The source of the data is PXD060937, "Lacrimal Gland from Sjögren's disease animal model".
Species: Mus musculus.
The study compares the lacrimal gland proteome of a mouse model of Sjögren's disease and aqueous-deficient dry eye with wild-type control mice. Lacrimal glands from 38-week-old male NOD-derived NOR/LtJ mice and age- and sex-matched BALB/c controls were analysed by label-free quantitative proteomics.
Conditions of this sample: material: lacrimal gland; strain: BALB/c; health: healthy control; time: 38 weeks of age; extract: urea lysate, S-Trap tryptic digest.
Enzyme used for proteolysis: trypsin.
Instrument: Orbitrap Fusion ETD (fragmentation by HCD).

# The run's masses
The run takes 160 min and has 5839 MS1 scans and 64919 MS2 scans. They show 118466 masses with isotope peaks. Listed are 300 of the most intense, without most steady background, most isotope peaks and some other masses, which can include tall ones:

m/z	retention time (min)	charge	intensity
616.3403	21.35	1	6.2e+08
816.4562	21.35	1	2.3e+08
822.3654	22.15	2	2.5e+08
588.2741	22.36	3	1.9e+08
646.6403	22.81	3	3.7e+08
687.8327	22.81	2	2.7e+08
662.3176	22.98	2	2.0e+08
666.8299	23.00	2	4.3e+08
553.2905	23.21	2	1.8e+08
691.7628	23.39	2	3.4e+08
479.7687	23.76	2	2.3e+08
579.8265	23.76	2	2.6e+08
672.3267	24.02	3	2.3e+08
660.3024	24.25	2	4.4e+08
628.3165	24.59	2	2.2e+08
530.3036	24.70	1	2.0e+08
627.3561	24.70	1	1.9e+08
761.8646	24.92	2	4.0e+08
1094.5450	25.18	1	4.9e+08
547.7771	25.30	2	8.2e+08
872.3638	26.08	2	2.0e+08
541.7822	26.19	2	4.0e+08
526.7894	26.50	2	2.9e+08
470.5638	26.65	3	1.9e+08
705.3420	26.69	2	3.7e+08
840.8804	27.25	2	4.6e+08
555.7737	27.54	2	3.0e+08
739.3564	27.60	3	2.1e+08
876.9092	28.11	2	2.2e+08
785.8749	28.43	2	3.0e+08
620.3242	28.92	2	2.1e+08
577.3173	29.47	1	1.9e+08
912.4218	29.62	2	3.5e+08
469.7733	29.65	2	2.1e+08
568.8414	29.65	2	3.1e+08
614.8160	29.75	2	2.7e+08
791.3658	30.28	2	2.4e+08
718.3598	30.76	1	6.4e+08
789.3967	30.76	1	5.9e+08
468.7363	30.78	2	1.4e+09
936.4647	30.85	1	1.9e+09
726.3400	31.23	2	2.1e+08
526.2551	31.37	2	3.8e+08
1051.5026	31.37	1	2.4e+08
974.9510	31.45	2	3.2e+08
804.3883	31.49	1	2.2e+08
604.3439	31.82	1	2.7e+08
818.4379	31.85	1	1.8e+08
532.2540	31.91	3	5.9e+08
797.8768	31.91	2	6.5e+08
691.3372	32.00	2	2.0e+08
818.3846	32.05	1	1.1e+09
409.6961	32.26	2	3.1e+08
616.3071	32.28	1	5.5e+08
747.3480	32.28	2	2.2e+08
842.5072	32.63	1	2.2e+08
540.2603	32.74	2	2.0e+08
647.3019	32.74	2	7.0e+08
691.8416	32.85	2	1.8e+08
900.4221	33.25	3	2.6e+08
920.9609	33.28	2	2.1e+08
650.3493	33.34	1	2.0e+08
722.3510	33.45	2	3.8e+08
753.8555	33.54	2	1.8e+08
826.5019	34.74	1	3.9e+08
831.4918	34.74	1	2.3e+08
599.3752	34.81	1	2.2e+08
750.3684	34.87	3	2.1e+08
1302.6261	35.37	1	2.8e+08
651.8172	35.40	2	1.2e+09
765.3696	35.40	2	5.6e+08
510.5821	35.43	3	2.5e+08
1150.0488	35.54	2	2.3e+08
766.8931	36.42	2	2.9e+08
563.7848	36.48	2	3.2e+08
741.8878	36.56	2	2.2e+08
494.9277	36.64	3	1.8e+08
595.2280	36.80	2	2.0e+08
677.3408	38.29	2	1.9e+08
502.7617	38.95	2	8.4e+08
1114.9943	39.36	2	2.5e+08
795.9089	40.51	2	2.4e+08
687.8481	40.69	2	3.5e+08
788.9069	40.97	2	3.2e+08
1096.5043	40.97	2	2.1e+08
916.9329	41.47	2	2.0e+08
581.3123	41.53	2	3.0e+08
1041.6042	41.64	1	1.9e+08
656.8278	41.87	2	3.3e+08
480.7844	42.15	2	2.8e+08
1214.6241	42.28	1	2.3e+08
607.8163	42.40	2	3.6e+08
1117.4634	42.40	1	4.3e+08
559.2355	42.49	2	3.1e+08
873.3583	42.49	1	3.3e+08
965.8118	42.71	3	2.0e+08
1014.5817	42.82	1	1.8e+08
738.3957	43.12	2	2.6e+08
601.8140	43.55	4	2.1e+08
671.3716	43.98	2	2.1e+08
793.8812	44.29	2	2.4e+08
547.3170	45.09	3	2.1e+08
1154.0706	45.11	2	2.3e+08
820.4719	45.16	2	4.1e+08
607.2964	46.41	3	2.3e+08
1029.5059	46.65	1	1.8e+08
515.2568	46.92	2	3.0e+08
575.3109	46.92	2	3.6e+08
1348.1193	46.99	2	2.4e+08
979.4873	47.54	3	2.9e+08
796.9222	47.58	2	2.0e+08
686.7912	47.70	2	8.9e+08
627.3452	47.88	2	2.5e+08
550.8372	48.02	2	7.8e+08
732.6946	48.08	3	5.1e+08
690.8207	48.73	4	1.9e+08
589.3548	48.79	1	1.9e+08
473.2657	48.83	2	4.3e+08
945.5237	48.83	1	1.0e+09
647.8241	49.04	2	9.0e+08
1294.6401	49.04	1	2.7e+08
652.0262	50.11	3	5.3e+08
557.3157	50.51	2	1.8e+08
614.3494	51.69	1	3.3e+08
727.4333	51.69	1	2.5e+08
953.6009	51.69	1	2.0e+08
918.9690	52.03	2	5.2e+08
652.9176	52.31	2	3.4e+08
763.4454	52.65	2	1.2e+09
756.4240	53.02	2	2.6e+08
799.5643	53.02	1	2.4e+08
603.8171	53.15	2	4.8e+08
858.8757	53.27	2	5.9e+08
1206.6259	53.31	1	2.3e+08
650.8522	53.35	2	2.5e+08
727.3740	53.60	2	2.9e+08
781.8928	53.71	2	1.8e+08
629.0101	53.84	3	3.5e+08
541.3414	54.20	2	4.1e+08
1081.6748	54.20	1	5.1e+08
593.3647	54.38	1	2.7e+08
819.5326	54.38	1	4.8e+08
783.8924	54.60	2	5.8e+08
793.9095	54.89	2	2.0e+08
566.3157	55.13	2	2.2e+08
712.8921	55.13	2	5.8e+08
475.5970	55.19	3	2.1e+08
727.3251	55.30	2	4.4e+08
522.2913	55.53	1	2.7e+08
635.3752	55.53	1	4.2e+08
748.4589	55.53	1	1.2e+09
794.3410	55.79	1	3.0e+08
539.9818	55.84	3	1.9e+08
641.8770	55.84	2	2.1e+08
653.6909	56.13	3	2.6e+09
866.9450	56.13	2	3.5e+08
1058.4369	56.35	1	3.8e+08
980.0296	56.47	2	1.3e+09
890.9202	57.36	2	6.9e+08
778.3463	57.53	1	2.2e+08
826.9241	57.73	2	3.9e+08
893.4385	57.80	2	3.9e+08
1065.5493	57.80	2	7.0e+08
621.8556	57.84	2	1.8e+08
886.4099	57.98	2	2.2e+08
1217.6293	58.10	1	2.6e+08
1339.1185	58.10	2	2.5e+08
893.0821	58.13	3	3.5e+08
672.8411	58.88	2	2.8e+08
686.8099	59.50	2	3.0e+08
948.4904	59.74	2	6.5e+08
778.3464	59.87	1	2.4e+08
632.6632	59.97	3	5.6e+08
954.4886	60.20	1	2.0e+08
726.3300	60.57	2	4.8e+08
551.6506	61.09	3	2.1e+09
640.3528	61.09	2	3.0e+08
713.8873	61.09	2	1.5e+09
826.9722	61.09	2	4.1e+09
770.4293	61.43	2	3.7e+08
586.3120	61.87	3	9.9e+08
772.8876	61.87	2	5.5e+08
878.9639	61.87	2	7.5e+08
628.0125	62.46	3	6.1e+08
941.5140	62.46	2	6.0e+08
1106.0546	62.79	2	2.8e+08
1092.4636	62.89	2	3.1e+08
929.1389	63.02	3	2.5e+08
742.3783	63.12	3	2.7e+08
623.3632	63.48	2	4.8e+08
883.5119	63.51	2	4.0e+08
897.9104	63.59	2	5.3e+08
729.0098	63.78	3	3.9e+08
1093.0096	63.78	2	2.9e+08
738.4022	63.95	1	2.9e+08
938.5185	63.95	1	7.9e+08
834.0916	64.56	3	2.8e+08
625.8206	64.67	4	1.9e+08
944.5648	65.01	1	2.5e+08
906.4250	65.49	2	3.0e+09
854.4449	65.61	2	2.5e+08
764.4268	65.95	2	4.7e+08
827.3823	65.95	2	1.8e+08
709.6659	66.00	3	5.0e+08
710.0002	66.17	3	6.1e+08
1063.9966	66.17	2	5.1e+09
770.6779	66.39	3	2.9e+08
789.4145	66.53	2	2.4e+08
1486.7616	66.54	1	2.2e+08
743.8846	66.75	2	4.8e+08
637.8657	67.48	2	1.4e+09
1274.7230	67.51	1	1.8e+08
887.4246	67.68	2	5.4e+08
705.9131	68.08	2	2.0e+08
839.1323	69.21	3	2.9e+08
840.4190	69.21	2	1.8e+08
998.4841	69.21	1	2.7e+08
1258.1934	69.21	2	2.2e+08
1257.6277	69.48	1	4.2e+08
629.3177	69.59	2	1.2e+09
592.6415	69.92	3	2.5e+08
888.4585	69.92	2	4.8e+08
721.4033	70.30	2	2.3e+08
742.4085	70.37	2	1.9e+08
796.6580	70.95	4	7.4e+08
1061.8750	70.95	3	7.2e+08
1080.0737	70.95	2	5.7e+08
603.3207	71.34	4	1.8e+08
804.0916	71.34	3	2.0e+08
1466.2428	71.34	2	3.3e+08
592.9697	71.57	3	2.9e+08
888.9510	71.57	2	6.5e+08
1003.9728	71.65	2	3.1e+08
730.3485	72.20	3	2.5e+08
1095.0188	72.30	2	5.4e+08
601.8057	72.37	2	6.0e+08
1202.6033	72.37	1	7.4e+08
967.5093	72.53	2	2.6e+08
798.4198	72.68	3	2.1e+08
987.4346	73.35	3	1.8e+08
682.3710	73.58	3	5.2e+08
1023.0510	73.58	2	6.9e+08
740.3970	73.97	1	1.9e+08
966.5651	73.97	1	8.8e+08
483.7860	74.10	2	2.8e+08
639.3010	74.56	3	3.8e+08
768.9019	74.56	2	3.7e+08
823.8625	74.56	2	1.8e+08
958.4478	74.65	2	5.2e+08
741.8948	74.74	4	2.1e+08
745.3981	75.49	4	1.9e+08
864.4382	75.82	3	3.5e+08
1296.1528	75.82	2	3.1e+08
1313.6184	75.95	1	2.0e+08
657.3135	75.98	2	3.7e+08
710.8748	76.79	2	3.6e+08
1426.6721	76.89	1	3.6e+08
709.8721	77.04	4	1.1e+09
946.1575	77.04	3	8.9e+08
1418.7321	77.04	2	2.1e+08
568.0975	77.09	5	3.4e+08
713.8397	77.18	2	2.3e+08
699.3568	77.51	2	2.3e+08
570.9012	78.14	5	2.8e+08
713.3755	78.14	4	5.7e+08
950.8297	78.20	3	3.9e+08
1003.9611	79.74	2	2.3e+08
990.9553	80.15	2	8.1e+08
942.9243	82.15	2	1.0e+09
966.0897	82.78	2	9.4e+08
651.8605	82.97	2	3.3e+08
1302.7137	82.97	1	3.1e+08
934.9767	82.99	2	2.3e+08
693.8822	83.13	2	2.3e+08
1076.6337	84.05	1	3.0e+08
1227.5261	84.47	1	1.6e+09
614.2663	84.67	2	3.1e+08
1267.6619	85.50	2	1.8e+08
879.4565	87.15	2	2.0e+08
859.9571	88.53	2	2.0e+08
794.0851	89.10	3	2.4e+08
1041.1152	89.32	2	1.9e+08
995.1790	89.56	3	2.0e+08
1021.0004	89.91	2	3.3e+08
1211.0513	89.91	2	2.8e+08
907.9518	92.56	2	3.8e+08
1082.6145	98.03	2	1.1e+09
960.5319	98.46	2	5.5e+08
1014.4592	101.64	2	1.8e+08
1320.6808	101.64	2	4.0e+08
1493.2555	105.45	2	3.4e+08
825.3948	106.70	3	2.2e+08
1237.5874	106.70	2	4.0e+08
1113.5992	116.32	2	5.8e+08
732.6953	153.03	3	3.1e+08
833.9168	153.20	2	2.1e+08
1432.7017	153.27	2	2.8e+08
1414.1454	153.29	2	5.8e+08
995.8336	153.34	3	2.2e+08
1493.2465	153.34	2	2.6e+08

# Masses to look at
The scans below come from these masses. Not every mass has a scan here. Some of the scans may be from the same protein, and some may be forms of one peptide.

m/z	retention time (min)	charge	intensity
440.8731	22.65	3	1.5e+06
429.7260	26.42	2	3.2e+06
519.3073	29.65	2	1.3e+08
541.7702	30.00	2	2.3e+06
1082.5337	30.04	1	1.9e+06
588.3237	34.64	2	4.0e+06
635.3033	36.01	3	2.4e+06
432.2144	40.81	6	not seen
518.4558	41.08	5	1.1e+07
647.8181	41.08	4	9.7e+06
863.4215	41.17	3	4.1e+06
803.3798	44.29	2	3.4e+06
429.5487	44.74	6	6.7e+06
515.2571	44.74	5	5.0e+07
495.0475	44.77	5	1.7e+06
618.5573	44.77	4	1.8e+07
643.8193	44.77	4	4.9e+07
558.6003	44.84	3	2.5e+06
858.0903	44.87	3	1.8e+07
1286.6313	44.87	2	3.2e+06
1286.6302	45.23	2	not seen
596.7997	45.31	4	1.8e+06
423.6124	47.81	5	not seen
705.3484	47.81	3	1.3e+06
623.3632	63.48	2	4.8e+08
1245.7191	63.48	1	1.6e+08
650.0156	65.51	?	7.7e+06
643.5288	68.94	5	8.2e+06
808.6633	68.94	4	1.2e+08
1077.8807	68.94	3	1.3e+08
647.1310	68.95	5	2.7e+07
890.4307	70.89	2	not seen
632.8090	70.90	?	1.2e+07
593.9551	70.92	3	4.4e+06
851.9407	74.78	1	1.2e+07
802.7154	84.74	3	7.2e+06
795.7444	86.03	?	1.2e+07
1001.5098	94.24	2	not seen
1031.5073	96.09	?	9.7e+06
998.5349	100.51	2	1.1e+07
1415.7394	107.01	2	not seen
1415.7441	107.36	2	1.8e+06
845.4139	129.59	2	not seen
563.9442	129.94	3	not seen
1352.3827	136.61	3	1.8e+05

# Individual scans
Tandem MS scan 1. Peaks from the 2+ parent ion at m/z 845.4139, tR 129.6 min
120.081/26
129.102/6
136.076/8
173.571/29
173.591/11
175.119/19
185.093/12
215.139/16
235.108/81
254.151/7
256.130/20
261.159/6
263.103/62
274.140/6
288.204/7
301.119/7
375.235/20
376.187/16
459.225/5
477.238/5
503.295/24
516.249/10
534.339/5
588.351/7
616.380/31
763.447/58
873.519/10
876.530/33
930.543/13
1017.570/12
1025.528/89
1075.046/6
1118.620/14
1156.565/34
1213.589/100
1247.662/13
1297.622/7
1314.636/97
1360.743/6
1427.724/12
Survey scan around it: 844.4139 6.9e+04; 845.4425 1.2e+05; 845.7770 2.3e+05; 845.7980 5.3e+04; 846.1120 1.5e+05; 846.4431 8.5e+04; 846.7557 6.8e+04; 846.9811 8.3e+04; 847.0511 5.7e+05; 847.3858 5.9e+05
Peak labels: y1 175.119 | y2 288.204 | y3 375.235 | y4 503.295 | y5 616.380 | y6 763.447 | y7 876.530 | y8 1025.528 | y9 1156.565 | y10 1213.589 | y11 1314.636 | y12 1427.724 | b2 263.103 | b3 376.187 | b4 477.238 | y11-NH3 1297.622 | b4-H2O 459.225 | b5-H2O 516.249 | a2 235.108 | LT internal 215.139 | FL internal 261.159 | imm. F 120.081
Top candidate: DFLTGMC[Methylthio]LFLQSLR
Conf.: firm, 99%

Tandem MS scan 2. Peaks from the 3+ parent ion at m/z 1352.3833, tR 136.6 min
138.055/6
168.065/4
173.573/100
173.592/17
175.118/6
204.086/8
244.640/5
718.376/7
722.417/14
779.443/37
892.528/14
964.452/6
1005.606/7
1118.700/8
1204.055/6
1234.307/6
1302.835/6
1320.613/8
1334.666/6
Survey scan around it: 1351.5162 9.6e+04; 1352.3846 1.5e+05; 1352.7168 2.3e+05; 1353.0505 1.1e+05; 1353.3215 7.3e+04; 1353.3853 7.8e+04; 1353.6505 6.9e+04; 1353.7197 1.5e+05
Peak labels: y1 175.118 | y6 722.417 | y7 779.443 | y8 892.528 | y9 1005.606 | y10 1118.700 | y12 1302.835 | b6 718.376 | b8 964.452 | b11 1320.613
Top candidate: DLFTQLDMDQLLGPEWDLYLMTIIALLLGTVIAYR via the M+1 peak
Conf.: good, 90%

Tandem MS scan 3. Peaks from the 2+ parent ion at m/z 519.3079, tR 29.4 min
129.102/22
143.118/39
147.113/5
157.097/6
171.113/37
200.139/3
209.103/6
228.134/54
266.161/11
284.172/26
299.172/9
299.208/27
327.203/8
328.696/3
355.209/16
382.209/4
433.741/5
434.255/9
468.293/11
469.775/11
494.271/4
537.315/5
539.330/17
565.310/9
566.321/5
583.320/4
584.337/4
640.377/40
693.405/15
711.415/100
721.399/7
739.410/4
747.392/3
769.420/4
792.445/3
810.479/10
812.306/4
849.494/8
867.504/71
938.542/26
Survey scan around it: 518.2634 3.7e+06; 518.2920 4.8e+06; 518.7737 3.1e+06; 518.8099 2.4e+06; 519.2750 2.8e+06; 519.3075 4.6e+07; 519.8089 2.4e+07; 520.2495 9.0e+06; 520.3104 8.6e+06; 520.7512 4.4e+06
Peak labels: y1 147.113 | y6 711.415 | y7 810.479 | b2 228.134 | b3 327.203 | y1-H2O 129.102 | y6-H2O 693.405 | a2 200.139 | a3 299.208
Top candidate: QVVSHLQVK
Conf.: tentative, 40%

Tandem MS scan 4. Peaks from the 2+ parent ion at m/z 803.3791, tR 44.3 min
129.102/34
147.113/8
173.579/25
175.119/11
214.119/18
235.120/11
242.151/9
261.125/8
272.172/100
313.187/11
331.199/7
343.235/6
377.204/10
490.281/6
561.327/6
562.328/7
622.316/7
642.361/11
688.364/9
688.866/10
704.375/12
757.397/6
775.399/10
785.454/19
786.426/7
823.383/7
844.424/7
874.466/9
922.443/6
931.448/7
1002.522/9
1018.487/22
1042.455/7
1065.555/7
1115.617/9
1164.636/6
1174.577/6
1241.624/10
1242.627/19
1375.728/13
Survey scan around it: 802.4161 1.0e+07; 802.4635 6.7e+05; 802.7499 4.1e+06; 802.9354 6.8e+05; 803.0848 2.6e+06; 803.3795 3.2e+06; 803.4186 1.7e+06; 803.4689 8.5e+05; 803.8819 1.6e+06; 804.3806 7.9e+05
Peak labels: y1 175.119 | y2 272.172 | y6 642.361 | y7 757.397 | y8 844.424 | y9 931.448 | y10 1018.487 | y12 1174.577 | b2 214.119
Top candidate: VNMSGVSSSN[Deamidated]GVVDPR
Conf.: firm, 98%

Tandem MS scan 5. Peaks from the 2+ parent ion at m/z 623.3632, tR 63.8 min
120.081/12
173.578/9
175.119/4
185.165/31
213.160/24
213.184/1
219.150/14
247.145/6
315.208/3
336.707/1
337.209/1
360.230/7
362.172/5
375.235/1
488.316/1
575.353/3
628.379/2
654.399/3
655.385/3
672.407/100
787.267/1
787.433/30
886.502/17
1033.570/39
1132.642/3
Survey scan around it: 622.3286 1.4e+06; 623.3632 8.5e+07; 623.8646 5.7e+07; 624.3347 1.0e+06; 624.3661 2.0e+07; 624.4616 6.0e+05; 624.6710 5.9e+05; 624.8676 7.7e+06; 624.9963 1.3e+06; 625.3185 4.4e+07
Peak labels: y1 175.119 | y3 375.235 | y4 488.316 | y5 575.353 | y6 672.407 | y6++ 336.707 | y7 787.433 | y8 886.502 | y9 1033.570 | y10 1132.642 | b2 213.160 | b3 360.230 | y6-H2O 654.399 | y6-NH3 655.385 | a2 185.165 | VF-CO internal 219.150 | VF internal 247.145 | FVD internal 362.172 | imm. F 120.081
Top candidate: IVFVDPSLTVR
Conf.: firm, 99%

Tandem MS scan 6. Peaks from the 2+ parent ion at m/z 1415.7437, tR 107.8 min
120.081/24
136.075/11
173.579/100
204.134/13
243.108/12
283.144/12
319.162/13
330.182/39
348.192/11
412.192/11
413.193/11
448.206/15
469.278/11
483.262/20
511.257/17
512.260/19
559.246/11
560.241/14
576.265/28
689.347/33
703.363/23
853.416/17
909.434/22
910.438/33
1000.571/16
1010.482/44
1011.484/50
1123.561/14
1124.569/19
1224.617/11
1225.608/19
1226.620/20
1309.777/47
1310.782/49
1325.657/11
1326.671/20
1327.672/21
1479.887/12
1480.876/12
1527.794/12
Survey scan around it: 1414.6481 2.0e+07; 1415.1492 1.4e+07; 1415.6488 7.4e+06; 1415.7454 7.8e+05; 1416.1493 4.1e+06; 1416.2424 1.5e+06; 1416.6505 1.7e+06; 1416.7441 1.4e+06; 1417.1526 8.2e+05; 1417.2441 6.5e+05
Peak labels: y6 703.363 | y9 1000.571 | y12 1309.777 | y14 1479.887 | b4 469.278 | imm. Y 136.075 | y12 isotope 1310.782
Top candidate: LLNQLQYC[Methylthio]EEAGIPLVAIIGEQELK
Conf.: tentative, 60%

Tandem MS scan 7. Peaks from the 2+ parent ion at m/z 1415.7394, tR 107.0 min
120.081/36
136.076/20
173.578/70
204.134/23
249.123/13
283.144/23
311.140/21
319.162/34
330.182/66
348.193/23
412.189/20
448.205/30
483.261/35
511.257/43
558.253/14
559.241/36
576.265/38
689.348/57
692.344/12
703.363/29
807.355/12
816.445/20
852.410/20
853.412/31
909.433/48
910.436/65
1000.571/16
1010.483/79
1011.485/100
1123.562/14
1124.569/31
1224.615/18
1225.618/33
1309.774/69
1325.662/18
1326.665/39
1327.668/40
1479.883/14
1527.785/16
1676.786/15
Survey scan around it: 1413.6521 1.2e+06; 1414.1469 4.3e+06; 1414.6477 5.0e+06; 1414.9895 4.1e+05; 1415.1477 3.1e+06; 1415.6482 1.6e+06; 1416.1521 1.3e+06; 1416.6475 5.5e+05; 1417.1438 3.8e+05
Peak labels: y6 703.363 | y7 816.445 | y9 1000.571 | y12 1309.774 | y14 1479.883 | imm. Y 136.076
Top candidate: LLNQLQYC[Methylthio]EEAGIPLVAIIGEQELK
Conf.: tentative, 60%

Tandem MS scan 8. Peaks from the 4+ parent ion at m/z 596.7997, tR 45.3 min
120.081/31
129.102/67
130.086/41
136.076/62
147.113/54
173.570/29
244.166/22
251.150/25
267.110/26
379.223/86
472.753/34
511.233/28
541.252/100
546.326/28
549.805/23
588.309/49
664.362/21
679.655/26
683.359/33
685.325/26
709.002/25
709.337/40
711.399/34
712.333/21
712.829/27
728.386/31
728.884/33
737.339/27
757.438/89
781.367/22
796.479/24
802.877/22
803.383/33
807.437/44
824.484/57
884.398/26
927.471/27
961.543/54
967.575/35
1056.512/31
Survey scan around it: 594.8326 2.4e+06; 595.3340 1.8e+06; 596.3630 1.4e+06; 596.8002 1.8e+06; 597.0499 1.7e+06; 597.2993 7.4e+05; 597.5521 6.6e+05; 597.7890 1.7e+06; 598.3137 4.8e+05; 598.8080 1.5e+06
Peak labels: y1 147.113 | y5 546.326 | y12++ 712.333 | b6 711.399 | b7 824.484 | b8 961.543 | b9++ 549.805 | b12++ 728.386 | b13++ 802.877 | b17+++ 685.325 | b18+++ 709.002 | y1-H2O 129.102 | y1-NH3 130.086 | b18+++ isotope 709.337 | y12++ isotope 712.829 | b12++ isotope 728.884 | b13++ isotope 803.383
Top candidate: NRPLMVIHHLDEC[Methylthio]PHSQALK
Conf.: firm, 99%

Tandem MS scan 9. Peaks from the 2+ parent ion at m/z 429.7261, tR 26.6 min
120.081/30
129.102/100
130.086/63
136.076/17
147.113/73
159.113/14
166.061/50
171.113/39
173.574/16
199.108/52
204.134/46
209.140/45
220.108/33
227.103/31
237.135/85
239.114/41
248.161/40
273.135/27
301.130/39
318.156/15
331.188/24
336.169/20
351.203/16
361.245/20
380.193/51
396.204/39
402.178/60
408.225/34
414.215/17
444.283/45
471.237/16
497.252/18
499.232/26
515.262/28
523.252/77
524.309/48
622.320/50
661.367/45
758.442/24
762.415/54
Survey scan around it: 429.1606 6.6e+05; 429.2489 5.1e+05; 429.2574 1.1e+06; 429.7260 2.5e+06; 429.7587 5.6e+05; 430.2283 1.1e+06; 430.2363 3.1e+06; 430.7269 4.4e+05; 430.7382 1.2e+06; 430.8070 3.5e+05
Peak labels: y1 147.113 | y4 444.283 | b2 301.130 | y1-H2O 129.102 | y1-NH3 130.086 | a2 273.135 | imm. Y 136.076
Top candidate: HYNPSLK
Conf.: tentative, 55%

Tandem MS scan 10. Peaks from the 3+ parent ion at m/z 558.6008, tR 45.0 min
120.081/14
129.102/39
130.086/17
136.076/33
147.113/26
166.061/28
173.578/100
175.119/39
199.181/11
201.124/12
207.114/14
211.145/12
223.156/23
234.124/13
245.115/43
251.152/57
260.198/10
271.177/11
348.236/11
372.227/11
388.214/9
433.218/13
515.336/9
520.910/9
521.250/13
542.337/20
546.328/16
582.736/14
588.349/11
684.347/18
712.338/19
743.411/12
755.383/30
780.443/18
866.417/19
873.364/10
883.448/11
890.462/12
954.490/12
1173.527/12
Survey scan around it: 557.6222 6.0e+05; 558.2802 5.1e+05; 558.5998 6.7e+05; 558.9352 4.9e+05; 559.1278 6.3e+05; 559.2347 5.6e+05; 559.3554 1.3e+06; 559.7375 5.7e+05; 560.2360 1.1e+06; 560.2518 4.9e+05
Relative to scan 8, this peptide measures about 710.39 Da lighter. Recurring here: that scan's y1, y5 and y12++. Shifted by that mass: scan 8's b8 to 251.152 (b2 here).
Peak labels: y1 147.113 | y2 260.198 | y5 546.328 | y7 780.443 | y10 1173.527 | y12++ 712.338 | y13+++ 520.910 | b2 251.152 | b3 388.214 | y1-H2O 129.102 | y1-NH3 130.086 | a2 223.156 | PHSQA internal 521.250
Top candidate: IHHLDEC[Methylthio]PHSQALK
Conf.: good, 90%

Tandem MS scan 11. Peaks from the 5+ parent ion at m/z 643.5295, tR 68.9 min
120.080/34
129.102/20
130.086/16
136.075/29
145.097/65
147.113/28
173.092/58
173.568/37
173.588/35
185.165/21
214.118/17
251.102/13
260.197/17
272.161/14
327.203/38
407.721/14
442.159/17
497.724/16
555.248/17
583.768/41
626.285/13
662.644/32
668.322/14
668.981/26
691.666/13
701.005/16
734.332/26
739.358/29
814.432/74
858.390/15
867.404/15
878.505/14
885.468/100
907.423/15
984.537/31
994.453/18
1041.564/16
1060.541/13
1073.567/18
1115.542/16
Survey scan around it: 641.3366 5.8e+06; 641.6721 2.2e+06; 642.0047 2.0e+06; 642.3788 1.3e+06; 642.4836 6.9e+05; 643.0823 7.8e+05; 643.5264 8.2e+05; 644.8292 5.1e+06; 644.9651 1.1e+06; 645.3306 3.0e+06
Peak labels: y1 147.113 | y2 260.197 | y7 814.432 | y7++ 407.721 | y8 885.468 | y9 984.537 | b2 173.092 | b3 272.161 | b10++ 583.768 | b13++ 734.332 | b20++ 1115.542 | y1-H2O 129.102 | y1-NH3 130.086 | y20-NH3++ 1073.567 | a2 145.097 | DT[Dehydrated]EN internal 442.159 | imm. Y 136.075
Top candidate: TAVIDHHNYDVSDLGQHTLIVADT[Dehydrated]ENLLK
Conf.: speculative, 20%
Not ruled out: TAVIDHHNYDVSDLGQHTLIVAD[Dehydrated]TENLLK [speculative, 15%]; TAVIDHHNYDVSDLGQHTLIVADTE[Dehydrated]NLLK [speculative, 5%]
Localization is not certain.

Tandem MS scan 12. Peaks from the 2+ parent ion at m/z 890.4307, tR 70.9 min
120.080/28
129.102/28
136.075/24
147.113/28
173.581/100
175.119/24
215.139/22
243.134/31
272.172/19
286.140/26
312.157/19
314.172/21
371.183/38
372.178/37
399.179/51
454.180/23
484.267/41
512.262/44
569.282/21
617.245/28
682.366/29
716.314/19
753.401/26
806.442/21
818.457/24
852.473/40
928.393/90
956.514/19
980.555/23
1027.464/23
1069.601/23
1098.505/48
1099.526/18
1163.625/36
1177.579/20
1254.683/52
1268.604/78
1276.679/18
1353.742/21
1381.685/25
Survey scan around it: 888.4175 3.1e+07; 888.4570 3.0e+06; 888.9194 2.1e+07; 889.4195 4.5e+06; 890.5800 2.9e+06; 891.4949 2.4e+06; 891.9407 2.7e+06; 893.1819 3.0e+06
Peak labels: y1 147.113 | y4 454.180 | y5 617.245 | y6 716.314 | y8 928.393 | y9 1027.464 | y10 1098.505 | y12 1268.604 | y13 1381.685 | b4 399.179 | b5 512.262 | b6 569.282 | b7 682.366 | b8 753.401 | b9 852.473 | b12 1163.625 | y1-H2O 129.102 | a4 371.183 | a5 484.267 | VPD internal 312.157 | imm. F 120.080 | imm. Y 136.075
Top candidate: GFGHIGIAVPDVYSAC[Methylthio]K
Conf.: firm, 99%

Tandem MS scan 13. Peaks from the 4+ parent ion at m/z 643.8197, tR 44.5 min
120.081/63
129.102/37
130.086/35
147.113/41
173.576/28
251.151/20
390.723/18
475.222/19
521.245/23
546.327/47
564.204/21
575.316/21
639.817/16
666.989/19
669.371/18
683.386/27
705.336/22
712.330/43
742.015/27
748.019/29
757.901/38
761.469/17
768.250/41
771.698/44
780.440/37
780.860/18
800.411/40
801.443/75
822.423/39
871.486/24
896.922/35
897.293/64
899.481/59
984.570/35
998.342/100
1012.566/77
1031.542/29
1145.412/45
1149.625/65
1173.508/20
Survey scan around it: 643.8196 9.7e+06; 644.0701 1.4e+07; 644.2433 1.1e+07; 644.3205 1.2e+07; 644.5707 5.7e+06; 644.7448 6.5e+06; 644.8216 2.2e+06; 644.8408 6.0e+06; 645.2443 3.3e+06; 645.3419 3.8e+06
Relative to scan 8, this peptide measures about 188.08 Da heavier. The peaks in common include scan 8's y1, y5 and y12++. Shifted by that mass, divided by the ion's charge: scan 8's b6 to 899.481 (b8 here), b7 to 1012.566 (b9 here), b8 to 1149.625 (b10 here), b12++ to 822.423 (b14++ here), b13++ to 896.922 (b15++ here).
Peak labels: y1 147.113 | y5 546.327 | y6 683.386 | y7 780.440 | y7++ 390.723 | y10 1173.508 | y12++ 712.330 | y12+++ 475.222 | y13++ 780.860 | b6 669.371 | b7 800.411 | b8 899.481 | b9 1012.566 | b10 1149.625 | b10++ 575.316 | b13++ 757.901 | b14++ 822.423 | b15++ 896.922 | b18+++ 705.336 | b19+++ 748.019 | b20+++ 771.698 | y1-H2O 129.102 | y1-NH3 130.086 | a8 871.486 | a9 984.570 | IH internal 251.151 | PHSQA internal 521.245
Top candidate: TSNRPLMVIHHLDEC[Methylthio]PHSQALK
Conf.: firm, 99%

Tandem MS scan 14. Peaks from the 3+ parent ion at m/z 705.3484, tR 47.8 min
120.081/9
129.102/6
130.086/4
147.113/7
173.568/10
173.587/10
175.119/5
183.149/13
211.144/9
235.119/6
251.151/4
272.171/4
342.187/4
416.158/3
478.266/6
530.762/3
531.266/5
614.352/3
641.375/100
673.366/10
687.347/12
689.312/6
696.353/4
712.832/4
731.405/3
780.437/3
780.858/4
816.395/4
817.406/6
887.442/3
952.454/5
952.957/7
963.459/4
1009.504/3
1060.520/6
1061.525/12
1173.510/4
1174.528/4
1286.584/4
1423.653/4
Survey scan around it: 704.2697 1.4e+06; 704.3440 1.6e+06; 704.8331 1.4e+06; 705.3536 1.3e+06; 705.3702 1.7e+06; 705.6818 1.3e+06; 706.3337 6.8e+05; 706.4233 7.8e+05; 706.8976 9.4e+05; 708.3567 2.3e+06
Relative to scan 10, the neutral mass is about 440.24 Da heavier. Recurring here: scan 10's y1, y7 and y10.
Peak labels: y1 147.113 | y7 780.437 | y10 1173.510 | y11 1286.584 | y12 1423.653 | y13++ 780.858 | y16++ 952.454 | b2 211.144 | b3 342.187 | y1-H2O 129.102 | y1-NH3 130.086 | a2 183.149 | y16++ isotope 952.957
Top candidate: PLMVIHHLDEC[Methylthio]PHSQALK
Conf.: good, 90%

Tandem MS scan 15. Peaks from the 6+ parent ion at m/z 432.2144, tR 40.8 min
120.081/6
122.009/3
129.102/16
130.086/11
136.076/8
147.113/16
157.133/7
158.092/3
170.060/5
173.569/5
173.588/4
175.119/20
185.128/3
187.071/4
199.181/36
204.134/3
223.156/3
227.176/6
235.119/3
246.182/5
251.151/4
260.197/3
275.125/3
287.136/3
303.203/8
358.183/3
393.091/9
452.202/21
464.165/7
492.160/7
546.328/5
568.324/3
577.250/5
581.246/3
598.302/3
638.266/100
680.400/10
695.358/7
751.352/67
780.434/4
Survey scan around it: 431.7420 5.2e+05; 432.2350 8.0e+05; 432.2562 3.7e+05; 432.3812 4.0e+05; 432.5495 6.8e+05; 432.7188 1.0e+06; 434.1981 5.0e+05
Compared with scan 13, this peptide measures about 15.99 Da heavier. The peaks in common include that scan's y1, y5 and y7.
Peak labels: y1 147.113 | y2 260.197 | y5 546.328 | y7 780.434 | y1-H2O 129.102 | y1-NH3 130.086
Top candidate: TSNRPLM[Oxidation]VIHHLDEC[Methylthio]PHSQALK
Conf.: tentative, 60%

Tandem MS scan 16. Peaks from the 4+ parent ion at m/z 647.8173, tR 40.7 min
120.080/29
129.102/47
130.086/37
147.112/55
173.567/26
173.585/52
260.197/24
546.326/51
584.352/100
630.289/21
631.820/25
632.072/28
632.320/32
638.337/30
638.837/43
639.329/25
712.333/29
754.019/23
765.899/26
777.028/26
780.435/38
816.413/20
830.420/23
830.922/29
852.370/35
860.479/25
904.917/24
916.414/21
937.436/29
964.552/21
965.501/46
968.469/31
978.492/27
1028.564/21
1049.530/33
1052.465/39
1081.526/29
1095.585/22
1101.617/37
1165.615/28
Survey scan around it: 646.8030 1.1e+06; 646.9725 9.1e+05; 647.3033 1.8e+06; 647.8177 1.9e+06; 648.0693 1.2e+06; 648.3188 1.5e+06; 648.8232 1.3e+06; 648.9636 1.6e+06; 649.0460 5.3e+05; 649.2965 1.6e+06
Compared with scan 13, the neutral mass is about 15.99 Da heavier. Recurring here: scan 13's y1, y5, y7 and y12++. Moved by the same mass, divided by the ion's charge: that scan's b7 to 816.413, b9 to 1028.564, b10 to 1165.615, b13++ to 765.899, b14++ to 830.420.
Peak labels: y1 147.112 | y2 260.197 | y5 546.326 | y7 780.435 | y12++ 712.333 | b7 816.413 | b9 1028.564 | b10 1165.615 | b13++ 765.899 | b14++ 830.420 | b15++ 904.917 | b20+++ 777.028 | y1-H2O 129.102 | y1-NH3 130.086 | b10-CH4SO 1101.617 | parent-CH4SO++++ 631.820 | parent-CH4SO++++ isotope 632.072 | parent-CH4SO++++ 2nd isotope 632.320 | b14++ isotope 830.922
Top candidate: TSNRPLM[Oxidation]VIHHLDEC[Methylthio]PHSQALK
Conf.: good, 90%

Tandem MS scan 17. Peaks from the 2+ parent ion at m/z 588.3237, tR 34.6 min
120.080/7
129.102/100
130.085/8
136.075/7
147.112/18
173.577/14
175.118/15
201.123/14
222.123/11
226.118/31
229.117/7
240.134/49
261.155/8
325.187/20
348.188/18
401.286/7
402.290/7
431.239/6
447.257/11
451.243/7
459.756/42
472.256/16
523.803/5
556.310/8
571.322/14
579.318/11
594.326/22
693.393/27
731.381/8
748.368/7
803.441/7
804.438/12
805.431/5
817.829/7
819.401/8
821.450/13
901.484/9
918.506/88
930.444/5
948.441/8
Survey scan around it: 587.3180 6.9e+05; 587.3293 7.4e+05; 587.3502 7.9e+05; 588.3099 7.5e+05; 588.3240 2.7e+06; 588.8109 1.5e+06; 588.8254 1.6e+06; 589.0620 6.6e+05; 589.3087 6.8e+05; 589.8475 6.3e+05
Peak labels: y1 147.112 | y2 261.155 | y3 348.188 | y4 447.257 | y5 594.326 | y6 693.393 | y7 821.450 | y8 918.506 | y8++ 459.756 | y9++ 523.803 | y1-H2O 129.102 | y1-NH3 130.085 | y7-H2O 803.441 | y8-NH3 901.484 | y8-NH3++ 451.243 | b2-H2O 240.134 | parent-H2O++ 579.318 | PQ internal 226.118 | PQV internal 325.187 | PQVF internal 472.256 | PQVFV internal 571.322 | imm. F 120.080
Top candidate: EKPQVFVSNK
Conf.: firm, 99%

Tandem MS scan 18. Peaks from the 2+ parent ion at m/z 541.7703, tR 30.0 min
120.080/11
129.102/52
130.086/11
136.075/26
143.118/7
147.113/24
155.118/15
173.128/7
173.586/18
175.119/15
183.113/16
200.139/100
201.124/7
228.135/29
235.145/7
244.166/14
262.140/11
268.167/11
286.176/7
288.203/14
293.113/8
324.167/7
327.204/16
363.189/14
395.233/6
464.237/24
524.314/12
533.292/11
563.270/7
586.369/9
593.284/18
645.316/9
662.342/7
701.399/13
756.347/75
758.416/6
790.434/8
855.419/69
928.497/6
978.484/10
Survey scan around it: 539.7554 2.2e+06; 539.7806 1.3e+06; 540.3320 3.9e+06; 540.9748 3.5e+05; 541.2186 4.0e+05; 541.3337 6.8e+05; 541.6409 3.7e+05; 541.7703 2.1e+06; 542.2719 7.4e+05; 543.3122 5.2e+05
Peak labels: y1 147.113 | y2 262.140 | y3 363.189 | y4 464.237 | y5 593.284 | y6 756.347 | y7 855.419 | b2 228.135 | b3 327.204 | y1-H2O 129.102 | y1-NH3 130.086 | a2 200.139 | YE internal 293.113 | imm. Y 136.075
Top candidate: NLVYETTDK
Conf.: firm, 99%

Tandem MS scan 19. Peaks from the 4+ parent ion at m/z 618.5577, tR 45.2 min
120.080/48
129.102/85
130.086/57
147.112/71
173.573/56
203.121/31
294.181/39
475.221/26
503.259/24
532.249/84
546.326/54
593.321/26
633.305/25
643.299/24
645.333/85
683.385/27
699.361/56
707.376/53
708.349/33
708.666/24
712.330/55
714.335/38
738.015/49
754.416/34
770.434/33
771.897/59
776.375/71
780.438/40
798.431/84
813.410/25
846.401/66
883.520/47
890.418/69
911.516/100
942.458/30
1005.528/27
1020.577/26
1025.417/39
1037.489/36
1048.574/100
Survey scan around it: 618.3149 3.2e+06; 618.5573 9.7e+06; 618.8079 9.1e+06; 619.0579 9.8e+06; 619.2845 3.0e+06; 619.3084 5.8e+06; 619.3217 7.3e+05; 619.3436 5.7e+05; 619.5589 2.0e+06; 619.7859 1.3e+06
Compared with scan 8, this peptide measures about 87.03 Da heavier. Recurring here: scan 8's y1, y5 and y12++. Shifted by that mass, divided by the ion's charge: scan 8's b6 to 798.431 (b7 here), b7 to 911.516 (b8 here), b8 to 1048.574 (b9 here), b9++ to 593.321 (b10++ here), b12++ to 771.897 (b13++ here).
Peak labels: y1 147.112 | y5 546.326 | y6 683.385 | y7 780.438 | y12++ 712.330 | y12+++ 475.221 | b6 699.361 | b7 798.431 | b8 911.516 | b9 1048.574 | b10++ 593.321 | b12++ 707.376 | b13++ 771.897 | b14++ 846.401 | b18+++ 714.335 | b19+++ 738.015 | y1-H2O 129.102 | y1-NH3 130.086 | a7 770.434 | a8 883.520 | a9 1020.577
Top candidate: SNRPLMVIHHLDEC[Methylthio]PHSQALK
Conf.: firm, 99%

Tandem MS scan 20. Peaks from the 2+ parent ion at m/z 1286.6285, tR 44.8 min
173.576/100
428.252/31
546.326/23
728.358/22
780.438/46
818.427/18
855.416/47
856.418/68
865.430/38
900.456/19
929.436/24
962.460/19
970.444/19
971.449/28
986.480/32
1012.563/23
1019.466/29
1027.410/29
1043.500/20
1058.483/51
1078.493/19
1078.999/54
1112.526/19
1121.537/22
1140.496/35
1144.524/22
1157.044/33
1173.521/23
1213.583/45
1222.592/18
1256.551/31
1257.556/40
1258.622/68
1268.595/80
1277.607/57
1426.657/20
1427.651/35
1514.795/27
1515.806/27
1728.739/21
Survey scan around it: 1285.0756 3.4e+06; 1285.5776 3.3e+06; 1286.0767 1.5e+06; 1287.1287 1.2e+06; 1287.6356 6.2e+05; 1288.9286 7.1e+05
Same neutral mass as scan 13, in a different charge state and at about the same time. Recurring here: that scan's b9, y5 and y7.
Peak labels: y5 546.326 | y7 780.438 | y8 929.436 | y9 1058.483 | b9 1012.563 | b13 1514.795 | b20++ 1157.044 | b21++ 1213.583 | b19-H2O++ 1112.526 | b13 isotope 1515.806
Top candidate: TSNRPLMVIHHLDEC[Methylthio]PHSQALK
Conf.: good, 90%

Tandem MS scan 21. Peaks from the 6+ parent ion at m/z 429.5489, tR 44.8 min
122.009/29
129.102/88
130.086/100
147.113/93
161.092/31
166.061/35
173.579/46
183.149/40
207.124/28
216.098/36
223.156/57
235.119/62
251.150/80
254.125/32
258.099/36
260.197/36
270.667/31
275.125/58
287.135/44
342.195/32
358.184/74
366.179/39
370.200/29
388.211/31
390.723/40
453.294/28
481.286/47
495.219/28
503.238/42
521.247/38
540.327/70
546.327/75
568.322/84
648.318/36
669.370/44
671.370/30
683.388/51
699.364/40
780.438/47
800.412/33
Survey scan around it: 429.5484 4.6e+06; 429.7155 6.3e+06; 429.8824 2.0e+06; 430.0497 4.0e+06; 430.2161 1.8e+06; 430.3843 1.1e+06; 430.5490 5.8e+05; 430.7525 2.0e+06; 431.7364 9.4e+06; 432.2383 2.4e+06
The same neutral mass as scan 13, at another charge and at about the same time. The peaks in common include that scan's b6, b7, y1, y5, y6, y7 and y7++.
Peak labels: y1 147.113 | y2 260.197 | y5 546.327 | y6 683.388 | y6++ 342.195 | y7 780.438 | y7++ 390.723 | b6 669.370 | b7 800.412 | y1-H2O 129.102 | y1-NH3 130.086 | a2 161.092 | SQA internal 287.135 | SNR internal 358.184 | HLD internal 366.179 | IHH internal 388.211 | NRPL internal 481.286 | HLDE internal 495.219 | HHLD internal 503.238 | PHSQA internal 521.247
Top candidate: TSNRPLMVIHHLDEC[Methylthio]PHSQALK
Conf.: good, 90%

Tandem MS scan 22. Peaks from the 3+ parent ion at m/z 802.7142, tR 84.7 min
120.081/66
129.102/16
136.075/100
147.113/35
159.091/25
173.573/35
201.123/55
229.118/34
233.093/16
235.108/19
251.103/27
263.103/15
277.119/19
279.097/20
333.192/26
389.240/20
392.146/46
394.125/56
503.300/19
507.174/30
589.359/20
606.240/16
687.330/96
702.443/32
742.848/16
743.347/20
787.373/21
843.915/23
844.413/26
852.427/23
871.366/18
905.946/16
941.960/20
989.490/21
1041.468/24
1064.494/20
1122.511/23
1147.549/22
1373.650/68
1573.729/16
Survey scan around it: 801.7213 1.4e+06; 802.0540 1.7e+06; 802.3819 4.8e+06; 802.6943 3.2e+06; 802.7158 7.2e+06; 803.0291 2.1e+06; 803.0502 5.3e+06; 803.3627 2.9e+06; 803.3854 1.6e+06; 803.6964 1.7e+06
Peak labels: no ion series assigned
Top candidate: not identified
Seems to contain ions of: IDFEDVIAEPEGTHSFDGIWK (3+, m/z 802.38): y1 147.113 | b2 229.118 | y2 333.192 | y4 503.300 | y7 852.427 | y8 989.490 | y10 1147.549 | y12 1373.650 | y14 1573.729

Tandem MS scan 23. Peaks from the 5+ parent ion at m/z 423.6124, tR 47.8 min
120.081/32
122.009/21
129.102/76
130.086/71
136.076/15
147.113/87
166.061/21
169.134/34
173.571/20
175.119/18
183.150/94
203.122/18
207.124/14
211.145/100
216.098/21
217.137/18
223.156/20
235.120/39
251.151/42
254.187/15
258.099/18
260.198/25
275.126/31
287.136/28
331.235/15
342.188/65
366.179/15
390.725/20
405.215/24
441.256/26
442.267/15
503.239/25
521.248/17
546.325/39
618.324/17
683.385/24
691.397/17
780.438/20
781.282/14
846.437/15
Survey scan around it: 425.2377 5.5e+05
The same neutral mass as scan 14, at another charge and at about the same time. Recurring here: that scan's b2, b3, y1 and y7.
Peak labels: y1 147.113 | y2 260.198 | y3 331.235 | y5 546.325 | y6 683.385 | y7 780.438 | y7++ 390.725 | b2 211.145 | b3 342.188 | b4 441.256 | b6 691.397 | y1-H2O 129.102 | y1-NH3 130.086 | y4-NH3 442.267 | a2 183.150 | PH-CO internal 207.124 | SQ internal 216.098 | IH-CO internal 223.156 | PH internal 235.120 | IH internal 251.151 | HH internal 275.126 | SQA internal 287.136 | HLD internal 366.179 | HHLD internal 503.239 | PHSQA internal 521.248
Top candidate: PLMVIHHLDEC[Methylthio]PHSQALK
Conf.: firm, 99%

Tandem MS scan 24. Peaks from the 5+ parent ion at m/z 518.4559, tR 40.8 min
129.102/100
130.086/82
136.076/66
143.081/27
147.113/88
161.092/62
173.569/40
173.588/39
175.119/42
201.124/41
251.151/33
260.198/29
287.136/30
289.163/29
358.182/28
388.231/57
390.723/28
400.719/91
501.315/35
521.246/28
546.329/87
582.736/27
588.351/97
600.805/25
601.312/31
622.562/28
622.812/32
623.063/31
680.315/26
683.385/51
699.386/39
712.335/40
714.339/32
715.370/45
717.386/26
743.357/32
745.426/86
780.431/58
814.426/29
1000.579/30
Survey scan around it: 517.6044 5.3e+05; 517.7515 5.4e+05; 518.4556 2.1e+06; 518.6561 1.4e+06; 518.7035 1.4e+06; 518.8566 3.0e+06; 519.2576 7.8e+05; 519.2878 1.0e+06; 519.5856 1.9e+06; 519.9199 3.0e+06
The same neutral mass as scan 16, in a different charge state and at about the same time. Recurring here: scan 16's y1, y2, y5, y7 and y12++.
Peak labels: y1 147.113 | y2 260.198 | y5 546.329 | y6 683.385 | y7 780.431 | y7++ 390.723 | y12++ 712.335 | y1-H2O 129.102 | y1-NH3 130.086 | b12-H2O++ 699.386 | a2 161.092 | SQA internal 287.136 | SNR internal 358.182 | PHSQA internal 521.246
Top candidate: TSNRPLM[Oxidation]VIHHLDEC[Methylthio]PHSQALK
Conf.: good, 90%

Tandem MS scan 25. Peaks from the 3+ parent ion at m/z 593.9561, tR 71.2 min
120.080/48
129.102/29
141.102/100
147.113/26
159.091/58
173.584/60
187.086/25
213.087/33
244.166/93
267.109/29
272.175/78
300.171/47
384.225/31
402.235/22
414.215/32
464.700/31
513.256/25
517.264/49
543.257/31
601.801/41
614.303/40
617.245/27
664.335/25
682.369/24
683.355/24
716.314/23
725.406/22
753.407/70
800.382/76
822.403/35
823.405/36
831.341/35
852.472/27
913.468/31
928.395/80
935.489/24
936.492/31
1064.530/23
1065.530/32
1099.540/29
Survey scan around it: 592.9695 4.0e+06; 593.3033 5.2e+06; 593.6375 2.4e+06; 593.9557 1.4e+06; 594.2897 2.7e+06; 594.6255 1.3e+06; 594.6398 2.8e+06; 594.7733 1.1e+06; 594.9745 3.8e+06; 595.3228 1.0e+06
The same neutral mass as scan 12, at another charge and at about the same time. Shared peaks include that scan's b7, b8, b9, y1, y5, y6 and y8.
Peak labels: y1 147.113 | y5 617.245 | y6 716.314 | y7 831.341 | y8 928.395 | y8++ 464.700 | b7 682.369 | b8 753.407 | b9 852.472 | y1-H2O 129.102 | b2-H2O 187.086 | imm. F 120.080
Top candidate: GFGHIGIAVPDVYSAC[Methylthio]K
Conf.: good, 90%

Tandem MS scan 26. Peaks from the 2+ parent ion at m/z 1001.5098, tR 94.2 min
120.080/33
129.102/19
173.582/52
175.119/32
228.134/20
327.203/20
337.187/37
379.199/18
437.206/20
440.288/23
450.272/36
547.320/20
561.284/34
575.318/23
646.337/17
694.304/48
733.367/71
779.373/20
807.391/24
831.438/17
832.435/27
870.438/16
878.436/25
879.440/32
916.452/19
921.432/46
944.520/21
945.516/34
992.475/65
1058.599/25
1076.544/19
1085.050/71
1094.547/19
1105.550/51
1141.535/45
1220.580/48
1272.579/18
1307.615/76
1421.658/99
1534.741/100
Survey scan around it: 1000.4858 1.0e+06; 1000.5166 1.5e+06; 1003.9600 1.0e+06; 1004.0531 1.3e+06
Peak labels: y1 175.119 | y3 437.206 | y6 694.304 | y7 807.391 | y8 921.432 | y9 992.475 | y10 1105.550 | y11 1220.580 | y12 1307.615 | y13 1421.658 | y14 1534.741 | y17++ 916.452 | b4-H2O 337.187 | b5-H2O 450.272 | LN internal 228.134
Top candidate: IGPSILNSDLANLGAEC[Methylthio]LR
Conf.: firm, 99%

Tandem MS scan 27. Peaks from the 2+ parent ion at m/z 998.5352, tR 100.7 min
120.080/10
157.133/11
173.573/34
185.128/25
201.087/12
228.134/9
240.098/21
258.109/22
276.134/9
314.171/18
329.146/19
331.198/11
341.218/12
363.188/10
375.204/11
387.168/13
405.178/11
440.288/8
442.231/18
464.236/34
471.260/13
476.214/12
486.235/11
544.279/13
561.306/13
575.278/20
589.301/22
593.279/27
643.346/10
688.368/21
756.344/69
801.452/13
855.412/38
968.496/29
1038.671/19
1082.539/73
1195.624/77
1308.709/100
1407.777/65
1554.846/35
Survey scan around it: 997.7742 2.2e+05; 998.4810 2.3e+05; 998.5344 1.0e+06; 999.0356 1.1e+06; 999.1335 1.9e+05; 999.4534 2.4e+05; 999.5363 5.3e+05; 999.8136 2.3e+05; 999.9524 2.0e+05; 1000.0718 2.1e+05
Relative to scan 18, the neutral mass is about 913.53 Da heavier. The peaks in common include scan 18's y3, y4, y5, y6 and y7.
Peak labels: y3 363.188 | y4 464.236 | y5 593.279 | y6 756.344 | y7 855.412 | y8 968.496 | y9 1082.539 | y10 1195.624 | y11 1308.709 | y12 1407.777 | y13 1554.846 | b2 185.128 | b3 314.171 | b4 442.231 | b5 589.301 | b6 688.368 | b7 801.452 | a2 157.133 | a5 561.306 | AE internal 201.087 | LN internal 228.134 | EQ-H2O internal 240.098 | EQ internal 258.109 | QF internal 276.134 | AEQ internal 329.146 | LLN internal 341.218 | QFV internal 375.204 | EQF-H2O internal 387.168 | EQF internal 405.178 | VLLN internal 440.288 | AEQF internal 476.214 | imm. F 120.080
Top candidate: LAEQFVLLNLVYETTDK
Conf.: firm, 99%

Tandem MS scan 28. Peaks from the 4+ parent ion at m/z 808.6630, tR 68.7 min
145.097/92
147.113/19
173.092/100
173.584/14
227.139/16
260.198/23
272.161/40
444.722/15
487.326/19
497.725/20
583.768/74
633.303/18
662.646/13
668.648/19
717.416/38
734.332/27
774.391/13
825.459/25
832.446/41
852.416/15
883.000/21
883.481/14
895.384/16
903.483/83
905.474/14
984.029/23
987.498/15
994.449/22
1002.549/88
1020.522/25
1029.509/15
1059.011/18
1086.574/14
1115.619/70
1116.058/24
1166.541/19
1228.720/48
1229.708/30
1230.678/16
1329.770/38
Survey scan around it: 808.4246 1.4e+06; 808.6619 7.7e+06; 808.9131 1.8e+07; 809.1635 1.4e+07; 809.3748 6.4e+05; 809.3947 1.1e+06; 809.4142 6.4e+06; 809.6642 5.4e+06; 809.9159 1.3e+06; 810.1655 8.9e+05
Peak labels: y1 147.113 | y2 260.198 | y4 487.326 | y6 717.416 | y7 832.446 | y8 903.483 | y9 1002.549 | y11 1228.720 | y12 1329.770 | y16++ 883.000 | y18++ 984.029 | y26+++ 987.498 | y27+++ 1020.522 | b2 173.092 | b3 272.161 | b7 774.391 | b8++ 444.722 | b10++ 583.768 | b11++ 633.303 | b13++ 734.332 | b18+++ 668.648 | b19++ 1059.011 | a2 145.097
Top candidate: TAVIDHHNYDVSDLGQHTLIVADTENLLK
Conf.: firm, 99%

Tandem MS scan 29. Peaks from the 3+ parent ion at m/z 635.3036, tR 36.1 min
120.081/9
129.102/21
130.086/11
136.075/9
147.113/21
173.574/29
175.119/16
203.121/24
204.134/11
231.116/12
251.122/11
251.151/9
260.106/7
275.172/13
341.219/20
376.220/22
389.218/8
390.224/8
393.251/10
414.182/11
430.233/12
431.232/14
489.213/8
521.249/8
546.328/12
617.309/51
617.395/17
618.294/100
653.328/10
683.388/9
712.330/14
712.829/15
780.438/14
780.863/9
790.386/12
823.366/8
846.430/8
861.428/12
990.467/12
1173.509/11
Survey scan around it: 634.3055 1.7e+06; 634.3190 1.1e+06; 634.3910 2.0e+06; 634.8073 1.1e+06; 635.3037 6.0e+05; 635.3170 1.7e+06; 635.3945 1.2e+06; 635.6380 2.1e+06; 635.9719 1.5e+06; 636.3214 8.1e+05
Compared with scan 14, the neutral mass is about 210.13 Da lighter. Recurring here: that scan's y1, y7, y10 and y13++.
Peak labels: y1 147.113 | y5 546.328 | y6 683.388 | y7 780.438 | y10 1173.509 | y12++ 712.330 | y13++ 780.863 | b2 231.116 | b7 846.430 | y1-H2O 129.102 | y1-NH3 130.086 | a2 203.121 | PHSQA internal 521.249 | y12++ isotope 712.829
Top candidate: MVIHHLDEC[Methylthio]PHSQALK
Conf.: firm, 99%

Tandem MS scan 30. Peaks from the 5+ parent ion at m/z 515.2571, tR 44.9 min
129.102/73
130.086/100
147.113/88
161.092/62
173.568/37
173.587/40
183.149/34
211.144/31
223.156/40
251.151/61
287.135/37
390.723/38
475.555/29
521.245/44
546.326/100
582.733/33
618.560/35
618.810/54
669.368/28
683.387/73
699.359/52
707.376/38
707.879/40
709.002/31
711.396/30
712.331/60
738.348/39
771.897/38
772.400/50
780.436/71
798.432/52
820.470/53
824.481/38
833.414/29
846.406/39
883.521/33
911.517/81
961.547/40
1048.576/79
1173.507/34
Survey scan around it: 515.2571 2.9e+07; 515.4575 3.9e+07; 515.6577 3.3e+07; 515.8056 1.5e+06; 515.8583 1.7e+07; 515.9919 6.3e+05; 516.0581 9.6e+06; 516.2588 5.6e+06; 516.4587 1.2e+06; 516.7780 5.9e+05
The same neutral mass as scan 13, at another charge and at about the same time. The peaks in common include scan 13's b6, y1, y5, y6, y7, y7++, y10 and y12++.
Peak labels: y1 147.113 | y5 546.326 | y6 683.387 | y7 780.436 | y7++ 390.723 | y10 1173.507 | y12++ 712.331 | b6 669.368 | y1-H2O 129.102 | y1-NH3 130.086 | a2 161.092 | SQA internal 287.135 | PHSQA internal 521.245
Top candidate: TSNRPLMVIHHLDEC[Methylthio]PHSQALK
Conf.: good, 90%

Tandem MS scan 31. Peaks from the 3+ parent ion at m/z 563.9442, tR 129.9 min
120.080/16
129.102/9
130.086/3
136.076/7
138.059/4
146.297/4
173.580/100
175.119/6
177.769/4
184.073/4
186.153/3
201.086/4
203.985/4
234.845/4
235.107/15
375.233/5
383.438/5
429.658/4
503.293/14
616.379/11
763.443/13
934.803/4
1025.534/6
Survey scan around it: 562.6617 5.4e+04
Same neutral mass as scan 1, at another charge and at about the same time. Shared peaks include scan 1's y1, y3, y4, y5, y6 and y8.
Peak labels: y1 175.119 | y3 375.233 | y4 503.293 | y5 616.379 | y6 763.443 | y8 1025.534 | a2 235.107 | imm. F 120.080
Top candidate: DFLTGMC[Methylthio]LFLQSLR
Conf.: good, 90%

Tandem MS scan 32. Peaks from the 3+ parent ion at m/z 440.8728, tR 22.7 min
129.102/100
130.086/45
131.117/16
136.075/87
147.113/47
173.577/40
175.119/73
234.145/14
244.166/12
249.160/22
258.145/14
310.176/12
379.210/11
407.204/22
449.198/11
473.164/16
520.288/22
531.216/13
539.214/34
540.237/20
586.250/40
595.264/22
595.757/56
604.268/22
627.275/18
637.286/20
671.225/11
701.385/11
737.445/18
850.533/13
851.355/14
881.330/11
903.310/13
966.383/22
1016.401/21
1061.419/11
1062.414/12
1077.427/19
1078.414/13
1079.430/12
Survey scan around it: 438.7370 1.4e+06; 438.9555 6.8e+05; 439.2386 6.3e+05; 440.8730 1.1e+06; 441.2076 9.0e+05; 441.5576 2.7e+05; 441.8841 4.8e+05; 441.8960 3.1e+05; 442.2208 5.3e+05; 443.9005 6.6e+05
Peak labels: y1 147.113 | y2 244.166 | y10++ 540.237 | b10 1077.427 | y1-H2O 129.102 | y1-NH3 130.086 | y10-NH3 1062.414
Top candidate: QLDRC[Methylthio]SSSGPPK
Conf.: good, 90%

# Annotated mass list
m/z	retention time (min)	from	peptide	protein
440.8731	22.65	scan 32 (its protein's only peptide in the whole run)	QLDRC[Methylthio]SSSGPPK	Tmem132a (rests on one peptide)
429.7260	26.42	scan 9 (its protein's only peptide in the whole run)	HYNPSLK (uncertain)	Ighv8-6, if the peptide is right (rests on one peptide)
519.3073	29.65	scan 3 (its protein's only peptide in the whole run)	QVVSHLQVK (only a guess)	Rdh1, if the peptide is right (rests on one peptide)
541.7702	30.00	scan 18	NLVYETTDK	Agr2
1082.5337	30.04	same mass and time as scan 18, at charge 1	NLVYETTDK	Agr2
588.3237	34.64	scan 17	EKPQVFVSNK	Gmppb
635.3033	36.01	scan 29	MVIHHLDEC[Methylthio]PHSQALK	Agr2
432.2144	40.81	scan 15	TSNRPLM[Oxidation]VIHHLDEC[Methylthio]PHSQALK (uncertain)	Agr2, if the peptide is right
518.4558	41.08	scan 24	TSNRPLM[Oxidation]VIHHLDEC[Methylthio]PHSQALK	Agr2
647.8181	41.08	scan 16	TSNRPLM[Oxidation]VIHHLDEC[Methylthio]PHSQALK	Agr2
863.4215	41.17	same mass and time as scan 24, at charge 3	TSNRPLM[Oxidation]VIHHLDEC[Methylthio]PHSQALK	Agr2
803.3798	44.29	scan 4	VNMSGVSSSN[Deamidated]GVVDPR	Ube2v1
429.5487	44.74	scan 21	TSNRPLMVIHHLDEC[Methylthio]PHSQALK	Agr2
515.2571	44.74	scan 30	TSNRPLMVIHHLDEC[Methylthio]PHSQALK	Agr2
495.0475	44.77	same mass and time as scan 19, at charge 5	SNRPLMVIHHLDEC[Methylthio]PHSQALK	Agr2
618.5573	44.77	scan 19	SNRPLMVIHHLDEC[Methylthio]PHSQALK	Agr2
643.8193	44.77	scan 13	TSNRPLMVIHHLDEC[Methylthio]PHSQALK	Agr2
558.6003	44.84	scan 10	IHHLDEC[Methylthio]PHSQALK	Agr2
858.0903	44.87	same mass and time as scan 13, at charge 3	TSNRPLMVIHHLDEC[Methylthio]PHSQALK	Agr2
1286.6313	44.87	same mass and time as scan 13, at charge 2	TSNRPLMVIHHLDEC[Methylthio]PHSQALK	Agr2
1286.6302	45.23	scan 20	TSNRPLMVIHHLDEC[Methylthio]PHSQALK	Agr2
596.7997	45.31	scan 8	NRPLMVIHHLDEC[Methylthio]PHSQALK	Agr2
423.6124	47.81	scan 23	PLMVIHHLDEC[Methylthio]PHSQALK	Agr2
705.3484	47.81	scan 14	PLMVIHHLDEC[Methylthio]PHSQALK	Agr2
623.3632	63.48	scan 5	IVFVDPSLTVR	Agr2
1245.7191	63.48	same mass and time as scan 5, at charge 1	IVFVDPSLTVR	Agr2
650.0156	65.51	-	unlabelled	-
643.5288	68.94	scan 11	TAVIDHHNYDVSDLGQHTLIVADT[Dehydrated]ENLLK (only a guess)	Ddost, if the peptide is right
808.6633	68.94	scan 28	TAVIDHHNYDVSDLGQHTLIVADTENLLK	Ddost
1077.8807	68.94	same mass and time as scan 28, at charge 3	TAVIDHHNYDVSDLGQHTLIVADTENLLK	Ddost
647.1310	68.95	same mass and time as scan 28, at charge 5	TAVIDHHNYDVSDLGQHTLIVADTENLLK	Ddost
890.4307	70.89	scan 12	GFGHIGIAVPDVYSAC[Methylthio]K	Glo1
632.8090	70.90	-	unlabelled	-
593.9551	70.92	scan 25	GFGHIGIAVPDVYSAC[Methylthio]K	Glo1
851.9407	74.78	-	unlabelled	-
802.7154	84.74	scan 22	unlabelled	-
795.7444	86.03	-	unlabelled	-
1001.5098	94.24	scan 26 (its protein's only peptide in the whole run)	IGPSILNSDLANLGAEC[Methylthio]LR	Rpe (rests on one peptide)
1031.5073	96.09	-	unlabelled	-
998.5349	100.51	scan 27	LAEQFVLLNLVYETTDK	Agr2
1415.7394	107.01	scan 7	LLNQLQYC[Methylthio]EEAGIPLVAIIGEQELK (uncertain)	Hars1, if the peptide is right
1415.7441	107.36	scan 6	LLNQLQYC[Methylthio]EEAGIPLVAIIGEQELK (uncertain)	Hars1, if the peptide is right
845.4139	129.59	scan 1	DFLTGMC[Methylthio]LFLQSLR	Gmppb
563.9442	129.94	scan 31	DFLTGMC[Methylthio]LFLQSLR	Gmppb
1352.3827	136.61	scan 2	DLFTQLDMDQLLGPEWDLYLMTIIALLLGTVIAYR via the M+1 peak	Sel1l

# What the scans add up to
- Scans 1, 17 and 31: 2 peptides of Mannose-1-phosphate guanylyltransferase catalytic subunit beta (Gmppb, Q8BTZ7). These scans cover residues 161-170 and 224-237 of its 360 residues.
- Scans 5, 8, 10, 13, 14, 16, 18, 19, 20, 21, 23, 24, 27, 29 and 30: 9 peptides of Anterior gradient protein 2 homolog (Agr2, O88312). These scans cover residues 67-88, 100-116 and 128-138 of its 175 residues. Scan 15 may belong here too.